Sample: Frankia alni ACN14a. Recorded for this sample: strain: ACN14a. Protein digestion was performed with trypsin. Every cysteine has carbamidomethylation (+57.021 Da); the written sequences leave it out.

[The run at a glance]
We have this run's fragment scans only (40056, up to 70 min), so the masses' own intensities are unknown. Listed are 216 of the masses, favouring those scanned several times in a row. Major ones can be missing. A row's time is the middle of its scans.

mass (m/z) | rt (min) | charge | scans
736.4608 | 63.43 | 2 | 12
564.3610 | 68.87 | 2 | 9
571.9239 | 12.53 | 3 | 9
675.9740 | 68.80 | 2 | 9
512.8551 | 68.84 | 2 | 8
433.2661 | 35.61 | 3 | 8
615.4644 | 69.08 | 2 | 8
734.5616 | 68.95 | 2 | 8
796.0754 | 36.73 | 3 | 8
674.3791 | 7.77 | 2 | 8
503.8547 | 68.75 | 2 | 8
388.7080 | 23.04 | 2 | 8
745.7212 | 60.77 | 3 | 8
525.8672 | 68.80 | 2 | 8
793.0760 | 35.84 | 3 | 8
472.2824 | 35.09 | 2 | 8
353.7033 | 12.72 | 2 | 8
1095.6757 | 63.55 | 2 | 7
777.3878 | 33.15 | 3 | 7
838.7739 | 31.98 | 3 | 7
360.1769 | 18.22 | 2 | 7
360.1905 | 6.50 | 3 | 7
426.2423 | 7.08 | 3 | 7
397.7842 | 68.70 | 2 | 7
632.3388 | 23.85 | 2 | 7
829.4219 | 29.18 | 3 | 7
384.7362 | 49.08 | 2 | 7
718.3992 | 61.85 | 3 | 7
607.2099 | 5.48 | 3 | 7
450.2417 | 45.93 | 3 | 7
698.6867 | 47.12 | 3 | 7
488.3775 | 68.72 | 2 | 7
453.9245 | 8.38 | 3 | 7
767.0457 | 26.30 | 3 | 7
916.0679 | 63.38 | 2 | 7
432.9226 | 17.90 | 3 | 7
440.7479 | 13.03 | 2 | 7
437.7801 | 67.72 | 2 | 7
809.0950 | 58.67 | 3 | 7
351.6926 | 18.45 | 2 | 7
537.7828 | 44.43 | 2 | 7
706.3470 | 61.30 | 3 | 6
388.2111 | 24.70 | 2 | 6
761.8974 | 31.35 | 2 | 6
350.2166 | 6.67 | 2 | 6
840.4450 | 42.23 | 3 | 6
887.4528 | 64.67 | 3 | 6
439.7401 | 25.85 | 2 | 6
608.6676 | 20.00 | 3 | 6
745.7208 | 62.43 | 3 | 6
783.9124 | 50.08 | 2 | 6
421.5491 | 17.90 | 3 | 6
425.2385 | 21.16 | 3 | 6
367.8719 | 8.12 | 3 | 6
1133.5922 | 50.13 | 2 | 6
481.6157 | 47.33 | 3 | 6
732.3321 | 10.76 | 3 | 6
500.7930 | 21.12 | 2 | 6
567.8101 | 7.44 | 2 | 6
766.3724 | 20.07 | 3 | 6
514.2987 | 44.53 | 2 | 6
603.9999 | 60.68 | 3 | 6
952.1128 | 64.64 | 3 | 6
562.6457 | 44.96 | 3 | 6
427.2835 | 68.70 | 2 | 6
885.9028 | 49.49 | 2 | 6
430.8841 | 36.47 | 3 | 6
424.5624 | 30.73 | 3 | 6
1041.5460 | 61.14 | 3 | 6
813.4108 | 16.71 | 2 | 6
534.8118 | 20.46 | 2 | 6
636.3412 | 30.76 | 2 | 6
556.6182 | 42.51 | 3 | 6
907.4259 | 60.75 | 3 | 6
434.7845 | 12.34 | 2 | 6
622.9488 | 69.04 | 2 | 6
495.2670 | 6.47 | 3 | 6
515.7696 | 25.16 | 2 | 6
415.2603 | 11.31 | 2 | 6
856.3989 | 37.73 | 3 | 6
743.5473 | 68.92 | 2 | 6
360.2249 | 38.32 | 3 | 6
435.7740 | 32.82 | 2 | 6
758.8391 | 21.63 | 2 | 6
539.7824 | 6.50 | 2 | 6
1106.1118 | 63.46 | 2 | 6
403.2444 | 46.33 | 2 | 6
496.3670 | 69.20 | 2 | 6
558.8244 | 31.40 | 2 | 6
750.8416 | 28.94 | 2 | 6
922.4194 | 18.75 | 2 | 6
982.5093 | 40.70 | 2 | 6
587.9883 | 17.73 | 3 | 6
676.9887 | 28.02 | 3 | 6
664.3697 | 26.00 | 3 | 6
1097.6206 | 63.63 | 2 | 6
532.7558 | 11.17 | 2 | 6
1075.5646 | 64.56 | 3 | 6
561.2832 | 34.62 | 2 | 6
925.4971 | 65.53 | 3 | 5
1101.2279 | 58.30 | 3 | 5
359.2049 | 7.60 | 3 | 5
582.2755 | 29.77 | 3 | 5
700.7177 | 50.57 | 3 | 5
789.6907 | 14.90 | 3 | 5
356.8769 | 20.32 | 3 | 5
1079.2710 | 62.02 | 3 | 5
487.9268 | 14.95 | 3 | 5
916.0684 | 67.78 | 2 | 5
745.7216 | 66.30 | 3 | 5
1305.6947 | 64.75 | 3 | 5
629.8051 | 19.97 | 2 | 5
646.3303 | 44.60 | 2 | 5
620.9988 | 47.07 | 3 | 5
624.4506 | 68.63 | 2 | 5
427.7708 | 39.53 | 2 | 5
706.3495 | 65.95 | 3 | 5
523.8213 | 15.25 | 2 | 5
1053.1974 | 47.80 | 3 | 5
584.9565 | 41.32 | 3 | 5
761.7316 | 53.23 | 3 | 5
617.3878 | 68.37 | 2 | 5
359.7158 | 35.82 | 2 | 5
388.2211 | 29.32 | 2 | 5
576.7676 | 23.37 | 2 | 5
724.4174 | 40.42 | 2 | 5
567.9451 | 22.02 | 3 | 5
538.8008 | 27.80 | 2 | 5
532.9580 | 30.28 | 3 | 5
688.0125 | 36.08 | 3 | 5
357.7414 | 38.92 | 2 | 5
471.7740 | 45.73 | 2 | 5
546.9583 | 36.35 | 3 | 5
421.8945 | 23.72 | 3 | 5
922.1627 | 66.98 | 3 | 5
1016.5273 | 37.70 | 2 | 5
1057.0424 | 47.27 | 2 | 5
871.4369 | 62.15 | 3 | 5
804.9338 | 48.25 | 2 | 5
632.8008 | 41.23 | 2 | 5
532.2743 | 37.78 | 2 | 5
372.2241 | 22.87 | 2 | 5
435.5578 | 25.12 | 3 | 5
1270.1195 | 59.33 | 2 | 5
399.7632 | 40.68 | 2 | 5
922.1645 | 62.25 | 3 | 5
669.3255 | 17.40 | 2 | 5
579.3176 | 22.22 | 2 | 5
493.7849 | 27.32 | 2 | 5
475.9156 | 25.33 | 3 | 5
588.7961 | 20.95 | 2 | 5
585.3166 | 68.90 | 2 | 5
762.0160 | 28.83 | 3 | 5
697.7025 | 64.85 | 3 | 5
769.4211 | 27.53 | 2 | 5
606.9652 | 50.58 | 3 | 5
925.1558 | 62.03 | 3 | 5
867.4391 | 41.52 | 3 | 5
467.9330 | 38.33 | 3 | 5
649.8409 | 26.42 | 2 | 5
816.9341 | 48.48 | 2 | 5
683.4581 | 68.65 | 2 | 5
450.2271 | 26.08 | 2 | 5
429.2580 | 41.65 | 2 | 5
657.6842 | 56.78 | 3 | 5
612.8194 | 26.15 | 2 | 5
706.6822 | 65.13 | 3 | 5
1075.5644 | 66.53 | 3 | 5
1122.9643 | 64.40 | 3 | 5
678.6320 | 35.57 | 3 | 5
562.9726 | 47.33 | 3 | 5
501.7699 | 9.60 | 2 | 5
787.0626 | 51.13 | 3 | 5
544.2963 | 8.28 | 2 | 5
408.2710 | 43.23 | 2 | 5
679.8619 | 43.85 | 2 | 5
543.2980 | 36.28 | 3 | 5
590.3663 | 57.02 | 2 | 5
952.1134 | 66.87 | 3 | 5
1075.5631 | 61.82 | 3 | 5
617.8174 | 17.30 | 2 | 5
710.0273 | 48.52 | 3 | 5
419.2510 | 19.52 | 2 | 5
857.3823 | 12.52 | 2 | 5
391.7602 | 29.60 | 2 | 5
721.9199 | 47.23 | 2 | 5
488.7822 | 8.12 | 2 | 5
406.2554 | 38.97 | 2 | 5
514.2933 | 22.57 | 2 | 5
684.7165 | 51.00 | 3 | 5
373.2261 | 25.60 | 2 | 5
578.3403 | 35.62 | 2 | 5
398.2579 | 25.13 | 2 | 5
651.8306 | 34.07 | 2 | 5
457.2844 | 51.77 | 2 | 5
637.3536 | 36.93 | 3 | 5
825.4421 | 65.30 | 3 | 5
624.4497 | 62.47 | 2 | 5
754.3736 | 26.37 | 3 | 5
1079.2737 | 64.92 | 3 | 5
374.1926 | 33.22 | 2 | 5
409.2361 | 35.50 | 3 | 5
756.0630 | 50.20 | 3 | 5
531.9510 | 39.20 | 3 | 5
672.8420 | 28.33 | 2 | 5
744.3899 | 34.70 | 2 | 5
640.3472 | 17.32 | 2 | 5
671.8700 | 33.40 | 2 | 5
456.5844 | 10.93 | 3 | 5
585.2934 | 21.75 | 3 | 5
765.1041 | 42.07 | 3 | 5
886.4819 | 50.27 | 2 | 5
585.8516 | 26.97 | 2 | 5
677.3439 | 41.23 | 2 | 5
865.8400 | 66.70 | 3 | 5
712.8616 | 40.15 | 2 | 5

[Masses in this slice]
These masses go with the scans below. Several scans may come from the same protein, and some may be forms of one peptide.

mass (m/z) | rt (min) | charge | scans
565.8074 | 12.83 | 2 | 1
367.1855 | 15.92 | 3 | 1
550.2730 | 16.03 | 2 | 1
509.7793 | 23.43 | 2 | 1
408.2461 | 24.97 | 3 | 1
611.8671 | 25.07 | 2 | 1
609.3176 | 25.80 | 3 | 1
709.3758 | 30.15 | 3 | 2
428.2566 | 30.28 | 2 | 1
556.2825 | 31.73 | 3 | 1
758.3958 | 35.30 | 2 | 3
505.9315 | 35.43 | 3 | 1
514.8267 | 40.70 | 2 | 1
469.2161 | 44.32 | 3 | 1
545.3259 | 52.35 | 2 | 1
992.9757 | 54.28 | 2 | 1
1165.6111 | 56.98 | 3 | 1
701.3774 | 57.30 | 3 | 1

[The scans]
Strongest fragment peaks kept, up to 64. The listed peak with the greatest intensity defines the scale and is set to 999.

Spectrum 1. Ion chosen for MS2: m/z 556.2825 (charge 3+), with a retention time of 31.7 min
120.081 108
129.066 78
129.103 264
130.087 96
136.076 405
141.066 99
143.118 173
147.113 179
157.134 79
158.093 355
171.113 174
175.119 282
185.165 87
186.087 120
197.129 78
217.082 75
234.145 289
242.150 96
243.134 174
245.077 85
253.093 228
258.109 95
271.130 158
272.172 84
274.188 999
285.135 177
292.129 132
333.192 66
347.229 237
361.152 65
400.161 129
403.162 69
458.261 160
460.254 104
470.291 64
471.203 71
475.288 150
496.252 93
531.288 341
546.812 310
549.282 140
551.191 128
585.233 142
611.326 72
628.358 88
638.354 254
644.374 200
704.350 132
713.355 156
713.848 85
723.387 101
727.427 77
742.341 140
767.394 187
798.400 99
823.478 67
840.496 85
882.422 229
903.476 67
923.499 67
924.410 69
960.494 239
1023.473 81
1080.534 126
Matches:
* AGLEQAHGCVLAADVR [almost certain, 99%]
Source protein: Molybdopterin molybdenumtransferase (moaA, Q0RC11)
Assigned peaks: 175.119 y1 | 274.188 y2 | 460.254 y4 | 531.288 y5 | 644.374 y6 | 903.476 y8 | 960.494 y9 | 549.282 y10(2+) | 713.355 y13(2+) | 798.400 y15(2+) | 129.066 b2 | 242.150 b3 | 924.410 b9 | 1023.473 b10 | 158.093 y1-NH3 | 1080.534 y10-NH3 | 704.350 y13-H2O(2+) | 258.109 int AAD
Likely co-fragmented peptide: NAFHDPTDEYQLSK (3+, m/z 555.59): 147.113 y1 | 186.087 b2 | 234.145 y2 | 347.229 y3 | 475.288 y4 | 638.354 y5 | 767.394 y6 | 882.422 y7

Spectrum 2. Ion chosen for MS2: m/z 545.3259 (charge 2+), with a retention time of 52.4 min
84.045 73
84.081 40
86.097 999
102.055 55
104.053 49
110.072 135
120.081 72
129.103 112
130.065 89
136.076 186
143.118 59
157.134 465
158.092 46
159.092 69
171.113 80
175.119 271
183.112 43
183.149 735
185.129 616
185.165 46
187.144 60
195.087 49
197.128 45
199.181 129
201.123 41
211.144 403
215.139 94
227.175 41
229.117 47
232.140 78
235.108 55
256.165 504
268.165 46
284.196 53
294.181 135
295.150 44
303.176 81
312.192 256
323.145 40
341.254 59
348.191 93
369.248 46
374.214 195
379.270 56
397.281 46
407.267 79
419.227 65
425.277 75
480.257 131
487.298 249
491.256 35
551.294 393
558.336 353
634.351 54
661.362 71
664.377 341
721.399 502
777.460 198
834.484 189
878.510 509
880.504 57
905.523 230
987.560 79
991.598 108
Matches:
* ALALYALAAGR [almost certain, 99%]
Source protein: PD-(D/E)XK endonuclease-like domain-containing protein (FRAAL6067, Q0RCY3)
Assigned peaks: 175.119 y1 | 232.140 y2 | 303.176 y3 | 374.214 y4 | 487.298 y5 | 558.336 y6 | 721.399 y7 | 834.484 y8 | 905.523 y9 | 185.129 b2 | 256.165 b3 | 369.248 b4 | 158.092 y1-NH3 | 157.134 a2 | 341.254 a4 | 235.108 int YA | 348.191 int ALY | 419.227 int ALYA | 86.097 imm L/I | 136.076 imm Y

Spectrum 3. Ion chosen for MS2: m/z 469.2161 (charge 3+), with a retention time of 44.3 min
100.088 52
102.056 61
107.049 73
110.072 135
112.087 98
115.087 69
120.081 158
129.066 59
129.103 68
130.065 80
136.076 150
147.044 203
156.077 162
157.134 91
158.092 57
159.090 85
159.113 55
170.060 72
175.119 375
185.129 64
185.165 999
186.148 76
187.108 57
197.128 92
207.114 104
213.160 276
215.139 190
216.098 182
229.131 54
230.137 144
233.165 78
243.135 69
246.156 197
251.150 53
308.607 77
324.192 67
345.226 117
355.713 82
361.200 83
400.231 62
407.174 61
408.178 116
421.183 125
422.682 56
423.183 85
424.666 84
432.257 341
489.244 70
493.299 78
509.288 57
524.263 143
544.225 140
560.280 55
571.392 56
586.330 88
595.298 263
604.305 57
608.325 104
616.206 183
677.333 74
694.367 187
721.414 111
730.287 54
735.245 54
Matches: unknown

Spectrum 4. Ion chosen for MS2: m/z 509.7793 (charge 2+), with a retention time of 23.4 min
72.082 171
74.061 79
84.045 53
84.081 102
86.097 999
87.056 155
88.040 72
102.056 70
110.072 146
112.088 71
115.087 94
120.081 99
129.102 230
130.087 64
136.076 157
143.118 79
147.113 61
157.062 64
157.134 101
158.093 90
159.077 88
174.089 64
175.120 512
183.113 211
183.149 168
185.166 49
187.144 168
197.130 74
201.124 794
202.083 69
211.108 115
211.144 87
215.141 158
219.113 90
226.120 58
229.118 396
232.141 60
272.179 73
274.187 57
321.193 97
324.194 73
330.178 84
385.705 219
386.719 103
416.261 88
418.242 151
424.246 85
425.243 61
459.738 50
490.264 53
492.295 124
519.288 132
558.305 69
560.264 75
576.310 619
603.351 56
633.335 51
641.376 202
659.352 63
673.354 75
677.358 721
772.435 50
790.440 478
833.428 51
Matches:
* EVLTGTGSVR [almost certain, 99%]
Source protein: Molybdopterin molybdenumtransferase (moaA, Q0RC11)
Assigned peaks: 175.120 y1 | 274.187 y2 | 418.242 y4 | 519.288 y5 | 576.310 y6 | 677.358 y7 | 790.440 y8 | 229.118 b2 | 158.093 y1-NH3 | 558.305 y6-H2O | 659.352 y7-H2O | 330.178 y7-H2O(2+) | 772.435 y8-H2O | 386.719 y8-H2O(2+) | 211.108 b2-H2O | 324.194 b3-H2O | 425.243 b4-H2O | 102.056 a1 | 201.124 a2 | 159.077 int TG | 187.144 int LT-CO | 197.130 int LT-H2O | 215.141 int LT | 72.082 imm V | 74.061 imm T | 84.045 imm E-H2O | 86.097 imm L/I | 112.088 imm R-NH3

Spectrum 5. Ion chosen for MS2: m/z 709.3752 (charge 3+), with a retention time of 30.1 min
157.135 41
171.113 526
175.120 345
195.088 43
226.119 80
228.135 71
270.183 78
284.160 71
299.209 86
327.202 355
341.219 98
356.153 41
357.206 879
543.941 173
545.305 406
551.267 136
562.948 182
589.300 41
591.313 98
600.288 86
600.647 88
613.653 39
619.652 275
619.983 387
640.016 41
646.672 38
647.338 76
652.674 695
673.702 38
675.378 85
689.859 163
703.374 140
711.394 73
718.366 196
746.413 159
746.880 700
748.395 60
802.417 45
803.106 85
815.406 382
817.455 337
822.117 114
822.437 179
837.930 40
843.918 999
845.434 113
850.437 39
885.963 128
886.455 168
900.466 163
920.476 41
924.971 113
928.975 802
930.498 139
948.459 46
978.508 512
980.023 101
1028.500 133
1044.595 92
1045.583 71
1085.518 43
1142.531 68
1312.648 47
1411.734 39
Matches:
* AVVGIGHGGPPRPEAADGLAER [almost certain, 99%]
Source protein: UspA domain-containing protein (FRAAL6772, Q0RAZ3)
Assigned peaks: 175.120 y1 | 545.305 y5 | 802.417 y8 | 1028.500 y10 | 689.859 y13(2+) | 718.366 y14(2+) | 746.880 y15(2+) | 815.406 y16(2+) | 843.918 y17(2+) | 900.466 y18(2+) | 928.975 y19(2+) | 619.652 y19(3+) | 978.508 y20(2+) | 652.674 y20(3+) | 171.113 b2 | 270.183 b3 | 327.202 b4 | 299.209 a4 | 703.374 precursor-H2O(3+) | 195.088 int GH | 228.135 int GIG | 619.983 y19(3+) isotope

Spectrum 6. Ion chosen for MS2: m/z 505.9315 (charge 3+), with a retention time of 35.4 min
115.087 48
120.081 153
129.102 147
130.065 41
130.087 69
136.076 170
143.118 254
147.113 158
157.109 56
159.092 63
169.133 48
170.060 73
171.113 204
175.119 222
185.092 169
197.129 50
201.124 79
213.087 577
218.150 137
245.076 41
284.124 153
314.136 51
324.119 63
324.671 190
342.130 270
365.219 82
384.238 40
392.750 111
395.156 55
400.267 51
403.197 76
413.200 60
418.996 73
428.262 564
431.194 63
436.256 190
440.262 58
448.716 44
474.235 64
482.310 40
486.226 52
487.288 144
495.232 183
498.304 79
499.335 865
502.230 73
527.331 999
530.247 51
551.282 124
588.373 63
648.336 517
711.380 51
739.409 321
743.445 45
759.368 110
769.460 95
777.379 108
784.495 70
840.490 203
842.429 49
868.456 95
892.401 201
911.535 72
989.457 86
Matches:
* RLTGVPDEPDAFAK [almost certain, 99%]
Source protein: Molybdopterin molybdenumtransferase (moaA, Q0RC11)
Assigned peaks: 147.113 y1 | 218.150 y2 | 365.219 y3 | 436.256 y4 | 551.282 y5 | 648.336 y6 | 324.671 y6(2+) | 777.379 y7 | 892.401 y8 | 989.457 y9 | 495.232 y9(2+) | 428.262 b4 | 527.331 b5 | 739.409 b7 | 868.456 b8 | 129.102 y1-H2O | 130.087 y1-NH3 | 201.124 y2-NH3 | 759.368 y7-H2O | 486.226 y9-H2O(2+) | 400.267 a4 | 499.335 a5 | 169.133 int VP-CO | 185.092 int PD-CO | 197.129 int VP | 213.087 int PD | 245.076 int DE | 284.124 int PDA | 324.119 int PDE-H2O | 342.130 int PDE | 431.194 int PDAF | 502.230 int PDAFA | 120.081 imm F

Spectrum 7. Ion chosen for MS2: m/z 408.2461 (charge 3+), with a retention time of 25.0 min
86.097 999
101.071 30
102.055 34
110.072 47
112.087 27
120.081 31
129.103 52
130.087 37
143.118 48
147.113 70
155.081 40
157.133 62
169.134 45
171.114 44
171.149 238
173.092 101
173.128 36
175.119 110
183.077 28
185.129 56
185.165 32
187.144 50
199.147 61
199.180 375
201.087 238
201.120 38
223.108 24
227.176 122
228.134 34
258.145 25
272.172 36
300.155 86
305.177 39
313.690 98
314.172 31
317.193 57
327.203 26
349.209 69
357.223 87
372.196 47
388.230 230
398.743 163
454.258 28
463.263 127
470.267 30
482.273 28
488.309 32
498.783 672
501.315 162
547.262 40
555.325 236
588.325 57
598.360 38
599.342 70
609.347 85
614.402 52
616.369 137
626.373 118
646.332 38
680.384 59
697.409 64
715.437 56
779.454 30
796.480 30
Matches:
* ILAEVAPTRPR [almost certain, 99%]
Source protein: Molybdopterin molybdenumtransferase (moaA, Q0RC11)
Assigned peaks: 175.119 y1 | 272.172 y2 | 626.373 y5 | 313.690 y5(2+) | 697.409 y6 | 349.209 y6(2+) | 796.480 y7 | 398.743 y7(2+) | 463.263 y8(2+) | 498.783 y9(2+) | 555.325 y10(2+) | 227.176 b2 | 609.347 y5-NH3 | 305.177 y5-NH3(2+) | 680.384 y6-NH3 | 779.454 y7-NH3 | 454.258 y8-H2O(2+) | 199.180 a2 | 143.118 int VA-CO | 157.133 int LA-CO | 171.114 int VA | 173.092 int AE-CO | 183.077 int AE-H2O | 185.129 int LA | 201.087 int AE | 300.155 int AEV | 314.172 int LAE | 86.097 imm L/I | 102.055 imm E | 112.087 imm R-NH3
Likely co-fragmented peptide: VVQVLEK (2+, m/z 407.76): 147.113 y1 | 327.203 b3 | 488.309 y4 | 616.369 y5 | 715.437 y6

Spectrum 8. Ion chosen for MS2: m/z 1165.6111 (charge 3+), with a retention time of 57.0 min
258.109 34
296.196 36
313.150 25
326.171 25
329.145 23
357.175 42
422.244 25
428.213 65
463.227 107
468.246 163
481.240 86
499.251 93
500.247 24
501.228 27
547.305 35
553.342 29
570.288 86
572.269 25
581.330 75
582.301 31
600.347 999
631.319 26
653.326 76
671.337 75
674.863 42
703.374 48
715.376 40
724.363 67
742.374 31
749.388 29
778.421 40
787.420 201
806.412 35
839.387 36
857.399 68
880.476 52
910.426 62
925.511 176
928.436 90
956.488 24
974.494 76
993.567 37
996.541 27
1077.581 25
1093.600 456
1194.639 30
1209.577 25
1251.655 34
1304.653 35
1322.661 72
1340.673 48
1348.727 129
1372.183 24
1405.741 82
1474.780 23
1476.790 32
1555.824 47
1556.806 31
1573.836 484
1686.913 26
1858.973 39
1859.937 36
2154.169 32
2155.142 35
Matches:
* AADVAAATADAPTTLPVVGDIPAGPGTPAPLDPGTAVR at M+1 [almost certain, 99%]
Source protein: Molybdopterin molybdenumtransferase (moaA, Q0RC11)
Assigned peaks: 600.347 y6 | 715.376 y7 | 925.511 y9 | 996.541 y10 | 1093.600 y11 | 547.305 y11(2+) | 1194.639 y12 | 1251.655 y13 | 1348.727 y14 | 674.863 y14(2+) | 1405.741 y15 | 703.374 y15(2+) | 1476.790 y16 | 1573.836 y17 | 787.420 y17(2+) | 1686.913 y18 | 1858.973 y20 | 2154.169 y23 | 1077.581 y23(2+) | 258.109 b3 | 357.175 b4 | 428.213 b5 | 499.251 b6 | 570.288 b7 | 671.337 b8 | 742.374 b9 | 857.399 b10 | 928.436 b11 | 1340.673 b15 | 1555.824 y17-H2O | 1556.806 y17-NH3 | 778.421 y17-H2O(2+) | 481.240 b6-H2O | 653.326 b8-H2O | 724.363 b9-H2O | 839.387 b10-H2O | 910.426 b11-H2O | 1209.577 b14-H2O | 1322.661 b15-H2O | 296.196 int PVV | 313.150 int GPGT | 326.171 int DIP | 468.246 int PVVGD | 581.330 int PVVGDI

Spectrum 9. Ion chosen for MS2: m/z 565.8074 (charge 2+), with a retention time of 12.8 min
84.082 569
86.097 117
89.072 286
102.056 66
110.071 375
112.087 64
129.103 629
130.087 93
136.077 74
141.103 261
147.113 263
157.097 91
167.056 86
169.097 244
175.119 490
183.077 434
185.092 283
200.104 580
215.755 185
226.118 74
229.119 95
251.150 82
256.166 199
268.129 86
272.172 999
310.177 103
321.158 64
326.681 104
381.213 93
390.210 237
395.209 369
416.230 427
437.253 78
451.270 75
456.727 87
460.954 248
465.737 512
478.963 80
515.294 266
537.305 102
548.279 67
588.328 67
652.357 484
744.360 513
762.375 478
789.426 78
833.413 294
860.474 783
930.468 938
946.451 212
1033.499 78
Matches:
* VELHHVPSGR [almost certain, 99%]
Source protein: PD-(D/E)XK endonuclease-like domain-containing protein (FRAAL6067, Q0RCY3)
Assigned peaks: 175.119 y1 | 416.230 y4 | 515.294 y5 | 652.357 y6 | 326.681 y6(2+) | 789.426 y7 | 395.209 y7(2+) | 229.119 b2 | 86.097 imm L/I | 102.056 imm E | 110.071 imm H | 112.087 imm R-NH3

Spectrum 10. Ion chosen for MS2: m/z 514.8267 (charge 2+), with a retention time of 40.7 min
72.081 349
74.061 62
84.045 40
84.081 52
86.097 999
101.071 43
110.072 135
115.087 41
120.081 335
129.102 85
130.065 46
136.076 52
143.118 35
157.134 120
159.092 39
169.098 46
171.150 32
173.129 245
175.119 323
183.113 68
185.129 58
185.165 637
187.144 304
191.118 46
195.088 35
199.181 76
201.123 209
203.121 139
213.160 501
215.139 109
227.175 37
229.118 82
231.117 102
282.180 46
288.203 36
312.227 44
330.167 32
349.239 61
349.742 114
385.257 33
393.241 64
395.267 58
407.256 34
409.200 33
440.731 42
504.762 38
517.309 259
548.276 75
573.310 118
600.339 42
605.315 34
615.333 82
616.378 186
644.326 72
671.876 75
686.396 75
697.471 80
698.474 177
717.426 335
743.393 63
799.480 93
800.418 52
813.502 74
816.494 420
Matches:
* IVVTVGTALR [almost certain, 99%]
Source protein: Molybdopterin molybdenumtransferase (moaA, Q0RC11)
Assigned peaks: 175.119 y1 | 288.203 y2 | 517.309 y5 | 616.378 y6 | 717.426 y7 | 816.494 y8 | 213.160 b2 | 312.227 b3 | 395.267 b4-H2O | 185.165 a2 | 157.134 int AL-CO | 173.129 int VT-CO | 183.113 int VT-H2O | 185.129 int AL | 201.123 int VT | 72.081 imm V | 74.061 imm T | 86.097 imm L/I

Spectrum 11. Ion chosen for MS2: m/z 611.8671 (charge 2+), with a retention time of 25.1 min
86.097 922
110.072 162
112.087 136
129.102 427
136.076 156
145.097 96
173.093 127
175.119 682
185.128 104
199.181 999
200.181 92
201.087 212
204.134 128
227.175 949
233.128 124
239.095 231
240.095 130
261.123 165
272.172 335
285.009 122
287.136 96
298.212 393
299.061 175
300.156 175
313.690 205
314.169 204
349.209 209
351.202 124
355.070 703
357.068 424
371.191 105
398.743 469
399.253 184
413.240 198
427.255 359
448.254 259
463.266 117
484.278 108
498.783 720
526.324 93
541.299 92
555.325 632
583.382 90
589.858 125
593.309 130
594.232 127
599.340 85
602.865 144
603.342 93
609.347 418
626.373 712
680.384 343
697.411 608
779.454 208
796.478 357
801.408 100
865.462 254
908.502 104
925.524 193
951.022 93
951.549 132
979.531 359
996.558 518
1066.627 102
Same neutral mass as scan 7, in a different charge state and at about the same time. The peaks in common include scan 7's y5(2+), y6, y6(2+), y7, y7(2+), y8(2+), y9(2+) and y10(2+).
Matches:
* ILAEVAPTRPR [almost certain, 99%]
Source protein: Molybdopterin molybdenumtransferase (moaA, Q0RC11)
Assigned peaks: 175.119 y1 | 272.172 y2 | 626.373 y5 | 313.690 y5(2+) | 697.411 y6 | 349.209 y6(2+) | 796.478 y7 | 398.743 y7(2+) | 925.524 y8 | 463.266 y8(2+) | 996.558 y9 | 498.783 y9(2+) | 555.325 y10(2+) | 227.175 b2 | 298.212 b3 | 427.255 b4 | 526.324 b5 | 609.347 y5-NH3 | 680.384 y6-NH3 | 779.454 y7-NH3 | 908.502 y8-NH3 | 979.531 y9-NH3 | 199.181 a2 | 602.865 precursor-H2O(2+) | 173.093 int AE-CO | 185.128 int LA | 201.087 int AE | 300.156 int AEV | 314.169 int LAE | 371.191 int AEVA | 413.240 int LAEV | 86.097 imm L/I | 112.087 imm R-NH3

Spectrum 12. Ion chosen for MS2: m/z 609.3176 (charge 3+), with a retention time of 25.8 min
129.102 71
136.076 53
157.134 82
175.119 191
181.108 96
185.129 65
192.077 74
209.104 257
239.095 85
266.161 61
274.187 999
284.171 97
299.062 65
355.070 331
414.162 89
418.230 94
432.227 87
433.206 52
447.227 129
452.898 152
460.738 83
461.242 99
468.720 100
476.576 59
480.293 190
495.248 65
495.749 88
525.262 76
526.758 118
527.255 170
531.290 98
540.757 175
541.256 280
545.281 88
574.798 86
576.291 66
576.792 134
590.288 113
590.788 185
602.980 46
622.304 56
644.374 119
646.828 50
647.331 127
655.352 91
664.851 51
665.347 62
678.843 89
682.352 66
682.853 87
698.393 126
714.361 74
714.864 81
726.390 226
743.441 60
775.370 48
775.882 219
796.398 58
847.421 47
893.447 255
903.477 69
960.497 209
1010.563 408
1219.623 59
Matches:
* RAGLEQAHGCVLAADVR at M+3 [almost certain, 99%]
Source protein: Molybdopterin molybdenumtransferase (moaA, Q0RC11)
Assigned peaks: 175.119 y1 | 274.187 y2 | 531.290 y5 | 644.374 y6 | 743.441 y7 | 903.477 y8 | 960.497 y9 | 655.352 b6 | 726.390 b7 | 432.227 b8(2+) | 460.738 b9(2+) | 540.757 b10(2+) | 590.288 b11(2+) | 646.828 b12(2+) | 682.352 b13(2+) | 576.291 y11-NH3(2+) | 698.393 a7 | 461.242 b9(2+) isotope | 541.256 b10(2+) isotope | 576.792 y11-NH3(2+) isotope | 590.788 b11(2+) isotope | 647.331 b12(2+) isotope | 682.853 b13(2+) isotope

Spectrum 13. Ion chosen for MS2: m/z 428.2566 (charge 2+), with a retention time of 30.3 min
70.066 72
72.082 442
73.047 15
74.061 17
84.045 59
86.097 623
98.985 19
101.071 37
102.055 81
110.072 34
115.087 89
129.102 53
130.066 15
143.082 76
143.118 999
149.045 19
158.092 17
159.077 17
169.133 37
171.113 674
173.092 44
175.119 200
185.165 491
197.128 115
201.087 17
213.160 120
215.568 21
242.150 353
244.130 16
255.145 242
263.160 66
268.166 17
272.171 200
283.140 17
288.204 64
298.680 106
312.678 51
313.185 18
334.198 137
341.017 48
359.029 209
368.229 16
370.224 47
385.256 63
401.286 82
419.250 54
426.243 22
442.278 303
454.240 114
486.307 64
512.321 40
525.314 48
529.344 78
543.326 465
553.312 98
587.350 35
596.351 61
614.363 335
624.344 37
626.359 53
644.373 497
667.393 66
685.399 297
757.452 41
Matches:
* GLAATGLPR [almost certain, 99%]
Source protein: Molybdopterin molybdenumtransferase (moaA, Q0RC11)
Assigned peaks: 175.119 y1 | 272.171 y2 | 385.256 y3 | 442.278 y4 | 543.326 y5 | 614.363 y6 | 685.399 y7 | 171.113 b2 | 242.150 b3 | 313.185 b4 | 158.092 y1-NH3 | 255.145 y2-NH3 | 368.229 y3-NH3 | 525.314 y5-H2O | 263.160 y5-H2O(2+) | 596.351 y6-H2O | 298.680 y6-H2O(2+) | 667.393 y7-H2O | 334.198 y7-H2O(2+) | 143.118 a2 | 419.250 precursor-H2O(2+) | 115.087 int AA-CO | 143.082 int AA | 159.077 int TG | 173.092 int AT | 244.130 int AAT | 268.166 int GLP | 70.066 imm P | 74.061 imm T | 86.097 imm L/I
Likely co-fragmented peptide: ERPAVAEQLIR (3+, m/z 427.91): 288.204 y2 | 401.286 y3 | 454.240 b4 | 529.344 y4 | 553.312 b5 | 624.344 b6

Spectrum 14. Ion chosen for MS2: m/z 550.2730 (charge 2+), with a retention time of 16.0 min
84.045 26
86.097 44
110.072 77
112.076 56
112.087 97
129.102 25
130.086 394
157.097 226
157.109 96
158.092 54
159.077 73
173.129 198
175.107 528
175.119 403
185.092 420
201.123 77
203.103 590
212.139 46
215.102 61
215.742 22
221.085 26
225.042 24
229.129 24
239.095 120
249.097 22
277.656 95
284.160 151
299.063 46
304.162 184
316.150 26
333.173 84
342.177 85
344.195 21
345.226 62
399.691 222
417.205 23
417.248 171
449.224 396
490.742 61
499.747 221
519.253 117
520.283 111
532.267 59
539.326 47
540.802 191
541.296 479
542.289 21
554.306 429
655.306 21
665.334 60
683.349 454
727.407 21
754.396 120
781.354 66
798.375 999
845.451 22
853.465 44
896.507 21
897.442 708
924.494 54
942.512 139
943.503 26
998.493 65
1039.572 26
Matches:
* TTVDEHLER [almost certain, 99%]
Source protein: Molybdopterin molybdenumtransferase (moaA, Q0RC11)
Assigned peaks: 175.119 y1 | 304.162 y2 | 417.248 y3 | 554.306 y4 | 277.656 y4(2+) | 683.349 y5 | 342.177 y5(2+) | 798.375 y6 | 399.691 y6(2+) | 897.442 y7 | 449.224 y7(2+) | 998.493 y8 | 499.747 y8(2+) | 203.103 b2 | 157.109 y1-H2O | 158.092 y1-NH3 | 665.334 y5-H2O | 333.173 y5-H2O(2+) | 781.354 y6-NH3 | 490.742 y8-H2O(2+) | 185.092 b2-H2O | 284.160 b3-H2O | 175.107 a2 | 173.129 int TV-CO | 201.123 int TV | 215.102 int VD | 316.150 int TVD | 84.045 imm E-H2O | 86.097 imm L/I | 110.072 imm H | 112.087 imm R-NH3

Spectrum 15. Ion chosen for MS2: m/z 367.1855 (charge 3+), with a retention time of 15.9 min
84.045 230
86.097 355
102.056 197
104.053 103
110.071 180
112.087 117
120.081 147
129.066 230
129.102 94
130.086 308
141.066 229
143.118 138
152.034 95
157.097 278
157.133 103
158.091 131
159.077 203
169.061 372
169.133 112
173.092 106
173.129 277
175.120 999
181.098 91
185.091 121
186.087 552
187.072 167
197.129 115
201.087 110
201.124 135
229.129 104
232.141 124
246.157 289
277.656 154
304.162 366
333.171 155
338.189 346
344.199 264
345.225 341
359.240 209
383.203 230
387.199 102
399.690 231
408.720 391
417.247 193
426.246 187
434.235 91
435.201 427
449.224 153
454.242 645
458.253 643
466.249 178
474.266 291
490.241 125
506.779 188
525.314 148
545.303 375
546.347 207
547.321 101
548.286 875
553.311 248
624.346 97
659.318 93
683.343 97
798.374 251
The same neutral mass as scan 14, in a different charge state and at about the same time. Shared peaks include that scan's y1, y2, y3, y4(2+), y5, y6, y6(2+) and y7(2+).
Matches:
* TTVDEHLER [almost certain, 99%]
Source protein: Molybdopterin molybdenumtransferase (moaA, Q0RC11)
Assigned peaks: 175.120 y1 | 304.162 y2 | 417.247 y3 | 277.656 y4(2+) | 683.343 y5 | 798.374 y6 | 399.690 y6(2+) | 449.224 y7(2+) | 158.091 y1-NH3 | 333.171 y5-H2O(2+) | 185.091 b2-H2O | 84.045 imm E-H2O | 86.097 imm L/I | 102.056 imm E | 110.071 imm H | 112.087 imm R-NH3

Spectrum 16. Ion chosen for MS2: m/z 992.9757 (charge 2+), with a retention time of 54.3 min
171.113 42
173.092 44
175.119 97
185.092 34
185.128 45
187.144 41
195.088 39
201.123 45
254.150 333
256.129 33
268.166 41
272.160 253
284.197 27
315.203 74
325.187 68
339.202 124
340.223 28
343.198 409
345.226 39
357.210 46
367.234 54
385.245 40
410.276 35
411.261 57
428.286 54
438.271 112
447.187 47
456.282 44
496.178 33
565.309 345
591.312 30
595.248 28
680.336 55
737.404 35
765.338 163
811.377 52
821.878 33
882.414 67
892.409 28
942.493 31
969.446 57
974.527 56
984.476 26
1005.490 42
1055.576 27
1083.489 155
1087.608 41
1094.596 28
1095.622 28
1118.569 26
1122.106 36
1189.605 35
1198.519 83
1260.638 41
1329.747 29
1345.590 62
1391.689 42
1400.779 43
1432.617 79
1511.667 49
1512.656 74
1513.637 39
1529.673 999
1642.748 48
Matches:
* ATVALPSFDNSAMDGYAVR [almost certain, 99%]
Source protein: Molybdopterin molybdenumtransferase (moaA, Q0RC11)
Assigned peaks: 175.119 y1 | 345.226 y3 | 565.309 y5 | 680.336 y6 | 811.377 y7 | 882.414 y8 | 969.446 y9 | 1083.489 y10 | 1198.519 y11 | 1345.590 y12 | 1432.617 y13 | 1529.673 y14 | 765.338 y14(2+) | 1642.748 y15 | 821.878 y15(2+) | 173.092 b2 | 272.160 b3 | 343.198 b4 | 456.282 b5 | 1511.667 y14-H2O | 1512.656 y14-NH3 | 254.150 b3-H2O | 325.187 b4-H2O | 438.271 b5-H2O | 315.203 a4 | 428.286 a5 | 171.113 int VA | 185.092 int PS | 185.128 int AL | 201.123 int TV | 284.197 int VAL | 385.245 int TVAL | 447.187 int PSFD

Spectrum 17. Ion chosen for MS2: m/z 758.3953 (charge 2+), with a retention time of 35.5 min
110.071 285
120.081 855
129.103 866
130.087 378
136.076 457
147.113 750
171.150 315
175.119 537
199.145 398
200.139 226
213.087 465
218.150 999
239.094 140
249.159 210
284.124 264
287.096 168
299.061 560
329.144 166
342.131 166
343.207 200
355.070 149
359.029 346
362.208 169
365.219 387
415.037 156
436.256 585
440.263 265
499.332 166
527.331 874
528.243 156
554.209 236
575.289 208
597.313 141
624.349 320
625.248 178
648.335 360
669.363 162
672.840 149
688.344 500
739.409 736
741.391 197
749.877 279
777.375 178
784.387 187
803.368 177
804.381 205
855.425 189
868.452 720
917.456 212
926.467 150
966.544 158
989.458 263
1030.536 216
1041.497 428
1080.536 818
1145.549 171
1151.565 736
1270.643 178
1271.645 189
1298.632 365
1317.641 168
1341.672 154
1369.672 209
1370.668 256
Same neutral mass as scan 6, in a different charge state and at about the same time. Shared peaks include scan 6's b8, y1, y2, y3, y4, y6, y7 and y9.
Matches:
* RLTGVPDEPDAFAK [almost certain, 99%]
Source protein: Molybdopterin molybdenumtransferase (moaA, Q0RC11)
Assigned peaks: 147.113 y1 | 218.150 y2 | 365.219 y3 | 436.256 y4 | 648.335 y6 | 777.375 y7 | 989.458 y9 | 1145.549 y11 | 527.331 b5 | 739.409 b7 | 868.452 b8 | 1080.536 b10 | 1151.565 b11 | 1298.632 b12 | 1369.672 b13 | 129.103 y1-H2O | 130.087 y1-NH3 | 200.139 y2-H2O | 1341.672 y13-H2O | 499.332 a5 | 1270.643 a12 | 749.877 precursor-NH3(2+) | 213.087 int PD | 284.124 int PDA | 342.131 int PDE | 554.209 int PDEPD | 625.248 int PDEPDA | 120.081 imm F | 1271.645 a12 isotope | 1370.668 b13 isotope

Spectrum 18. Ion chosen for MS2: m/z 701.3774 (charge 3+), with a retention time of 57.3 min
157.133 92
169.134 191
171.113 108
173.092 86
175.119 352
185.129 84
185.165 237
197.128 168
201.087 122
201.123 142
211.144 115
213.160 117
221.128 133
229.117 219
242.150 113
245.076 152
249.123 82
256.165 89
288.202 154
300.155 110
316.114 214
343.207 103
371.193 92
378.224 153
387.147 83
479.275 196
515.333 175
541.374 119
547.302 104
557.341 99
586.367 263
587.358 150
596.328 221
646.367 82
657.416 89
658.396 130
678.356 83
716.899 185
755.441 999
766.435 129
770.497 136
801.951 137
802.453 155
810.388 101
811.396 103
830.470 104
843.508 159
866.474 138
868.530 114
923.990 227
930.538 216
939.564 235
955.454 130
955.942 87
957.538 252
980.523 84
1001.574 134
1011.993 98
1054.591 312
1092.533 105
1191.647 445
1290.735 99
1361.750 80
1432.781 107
Matches:
* AALDEAVAAVHDALPAGLELR [almost certain, 99%]
Source protein: UspA domain-containing protein (FRAAL6772, Q0RAZ3)
Assigned peaks: 175.119 y1 | 288.202 y2 | 587.358 y5 | 658.396 y6 | 755.441 y7 | 378.224 y7(2+) | 868.530 y8 | 939.564 y9 | 1054.591 y10 | 1191.647 y11 | 596.328 y11(2+) | 1361.750 y13 | 1432.781 y14 | 716.899 y14(2+) | 766.435 y15(2+) | 801.951 y16(2+) | 866.474 y17(2+) | 923.990 y18(2+) | 980.523 y19(2+) | 256.165 b3 | 371.193 b4 | 157.133 int AL-CO | 171.113 int AV | 173.092 int EA-CO | 185.129 int AL | 201.087 int EA | 201.123 int LD-CO | 211.144 int LP | 229.117 int LD | 242.150 int AVA | 245.076 int DE | 300.155 int ALD | 316.114 int DEA | 802.453 y16(2+) isotope

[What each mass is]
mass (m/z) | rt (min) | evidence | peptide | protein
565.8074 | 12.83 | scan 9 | VELHHVPSGR | PD-(D/E)XK endonuclease-like domain-containing protein (Q0RCY3)
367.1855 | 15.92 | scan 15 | TTVDEHLER | moaA
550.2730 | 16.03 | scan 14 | TTVDEHLER | moaA
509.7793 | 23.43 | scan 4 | EVLTGTGSVR | moaA
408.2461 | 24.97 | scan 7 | ILAEVAPTRPR | moaA
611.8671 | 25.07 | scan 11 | ILAEVAPTRPR | moaA
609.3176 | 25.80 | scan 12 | RAGLEQAHGCVLAADVR at M+3 | moaA
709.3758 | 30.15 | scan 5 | AVVGIGHGGPPRPEAADGLAER | UspA domain-containing protein (Q0RAZ3)
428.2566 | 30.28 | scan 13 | GLAATGLPR | moaA
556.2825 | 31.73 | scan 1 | AGLEQAHGCVLAADVR | moaA
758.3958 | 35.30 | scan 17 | RLTGVPDEPDAFAK | moaA
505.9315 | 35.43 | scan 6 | RLTGVPDEPDAFAK | moaA
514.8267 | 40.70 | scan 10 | IVVTVGTALR | moaA
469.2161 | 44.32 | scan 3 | unassigned | -
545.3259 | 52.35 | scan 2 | ALALYALAAGR | PD-(D/E)XK endonuclease-like domain-containing protein (Q0RCY3)
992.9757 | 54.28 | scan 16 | ATVALPSFDNSAMDGYAVR | moaA
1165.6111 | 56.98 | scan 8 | AADVAAATADAPTTLPVVGDIPAGPGTPAPLDPGTAVR at M+1 | moaA
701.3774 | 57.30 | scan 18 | AALDEAVAAVHDALPAGLELR | UspA domain-containing protein (Q0RAZ3)

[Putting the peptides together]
- Scans 1, 4, 6, 7, 8, 10, 11, 12, 13, 14, 15, 16 and 17: 10 peptides of Molybdopterin molybdenumtransferase (moaA, Q0RC11). These scans cover residues 2-95, 220-233, 261-270 and 319-337 of its 448 residues.
- Scans 2 and 9: 2 peptides of PD-(D/E)XK endonuclease-like domain-containing protein (FRAAL6067, Q0RCY3). These scans cover residues 163-173 and 182-191 of its 269 residues.
- Scans 5 and 18: 2 peptides of UspA domain-containing protein (FRAAL6772, Q0RAZ3). These scans cover residues 17-38 and 190-210 of its 268 residues.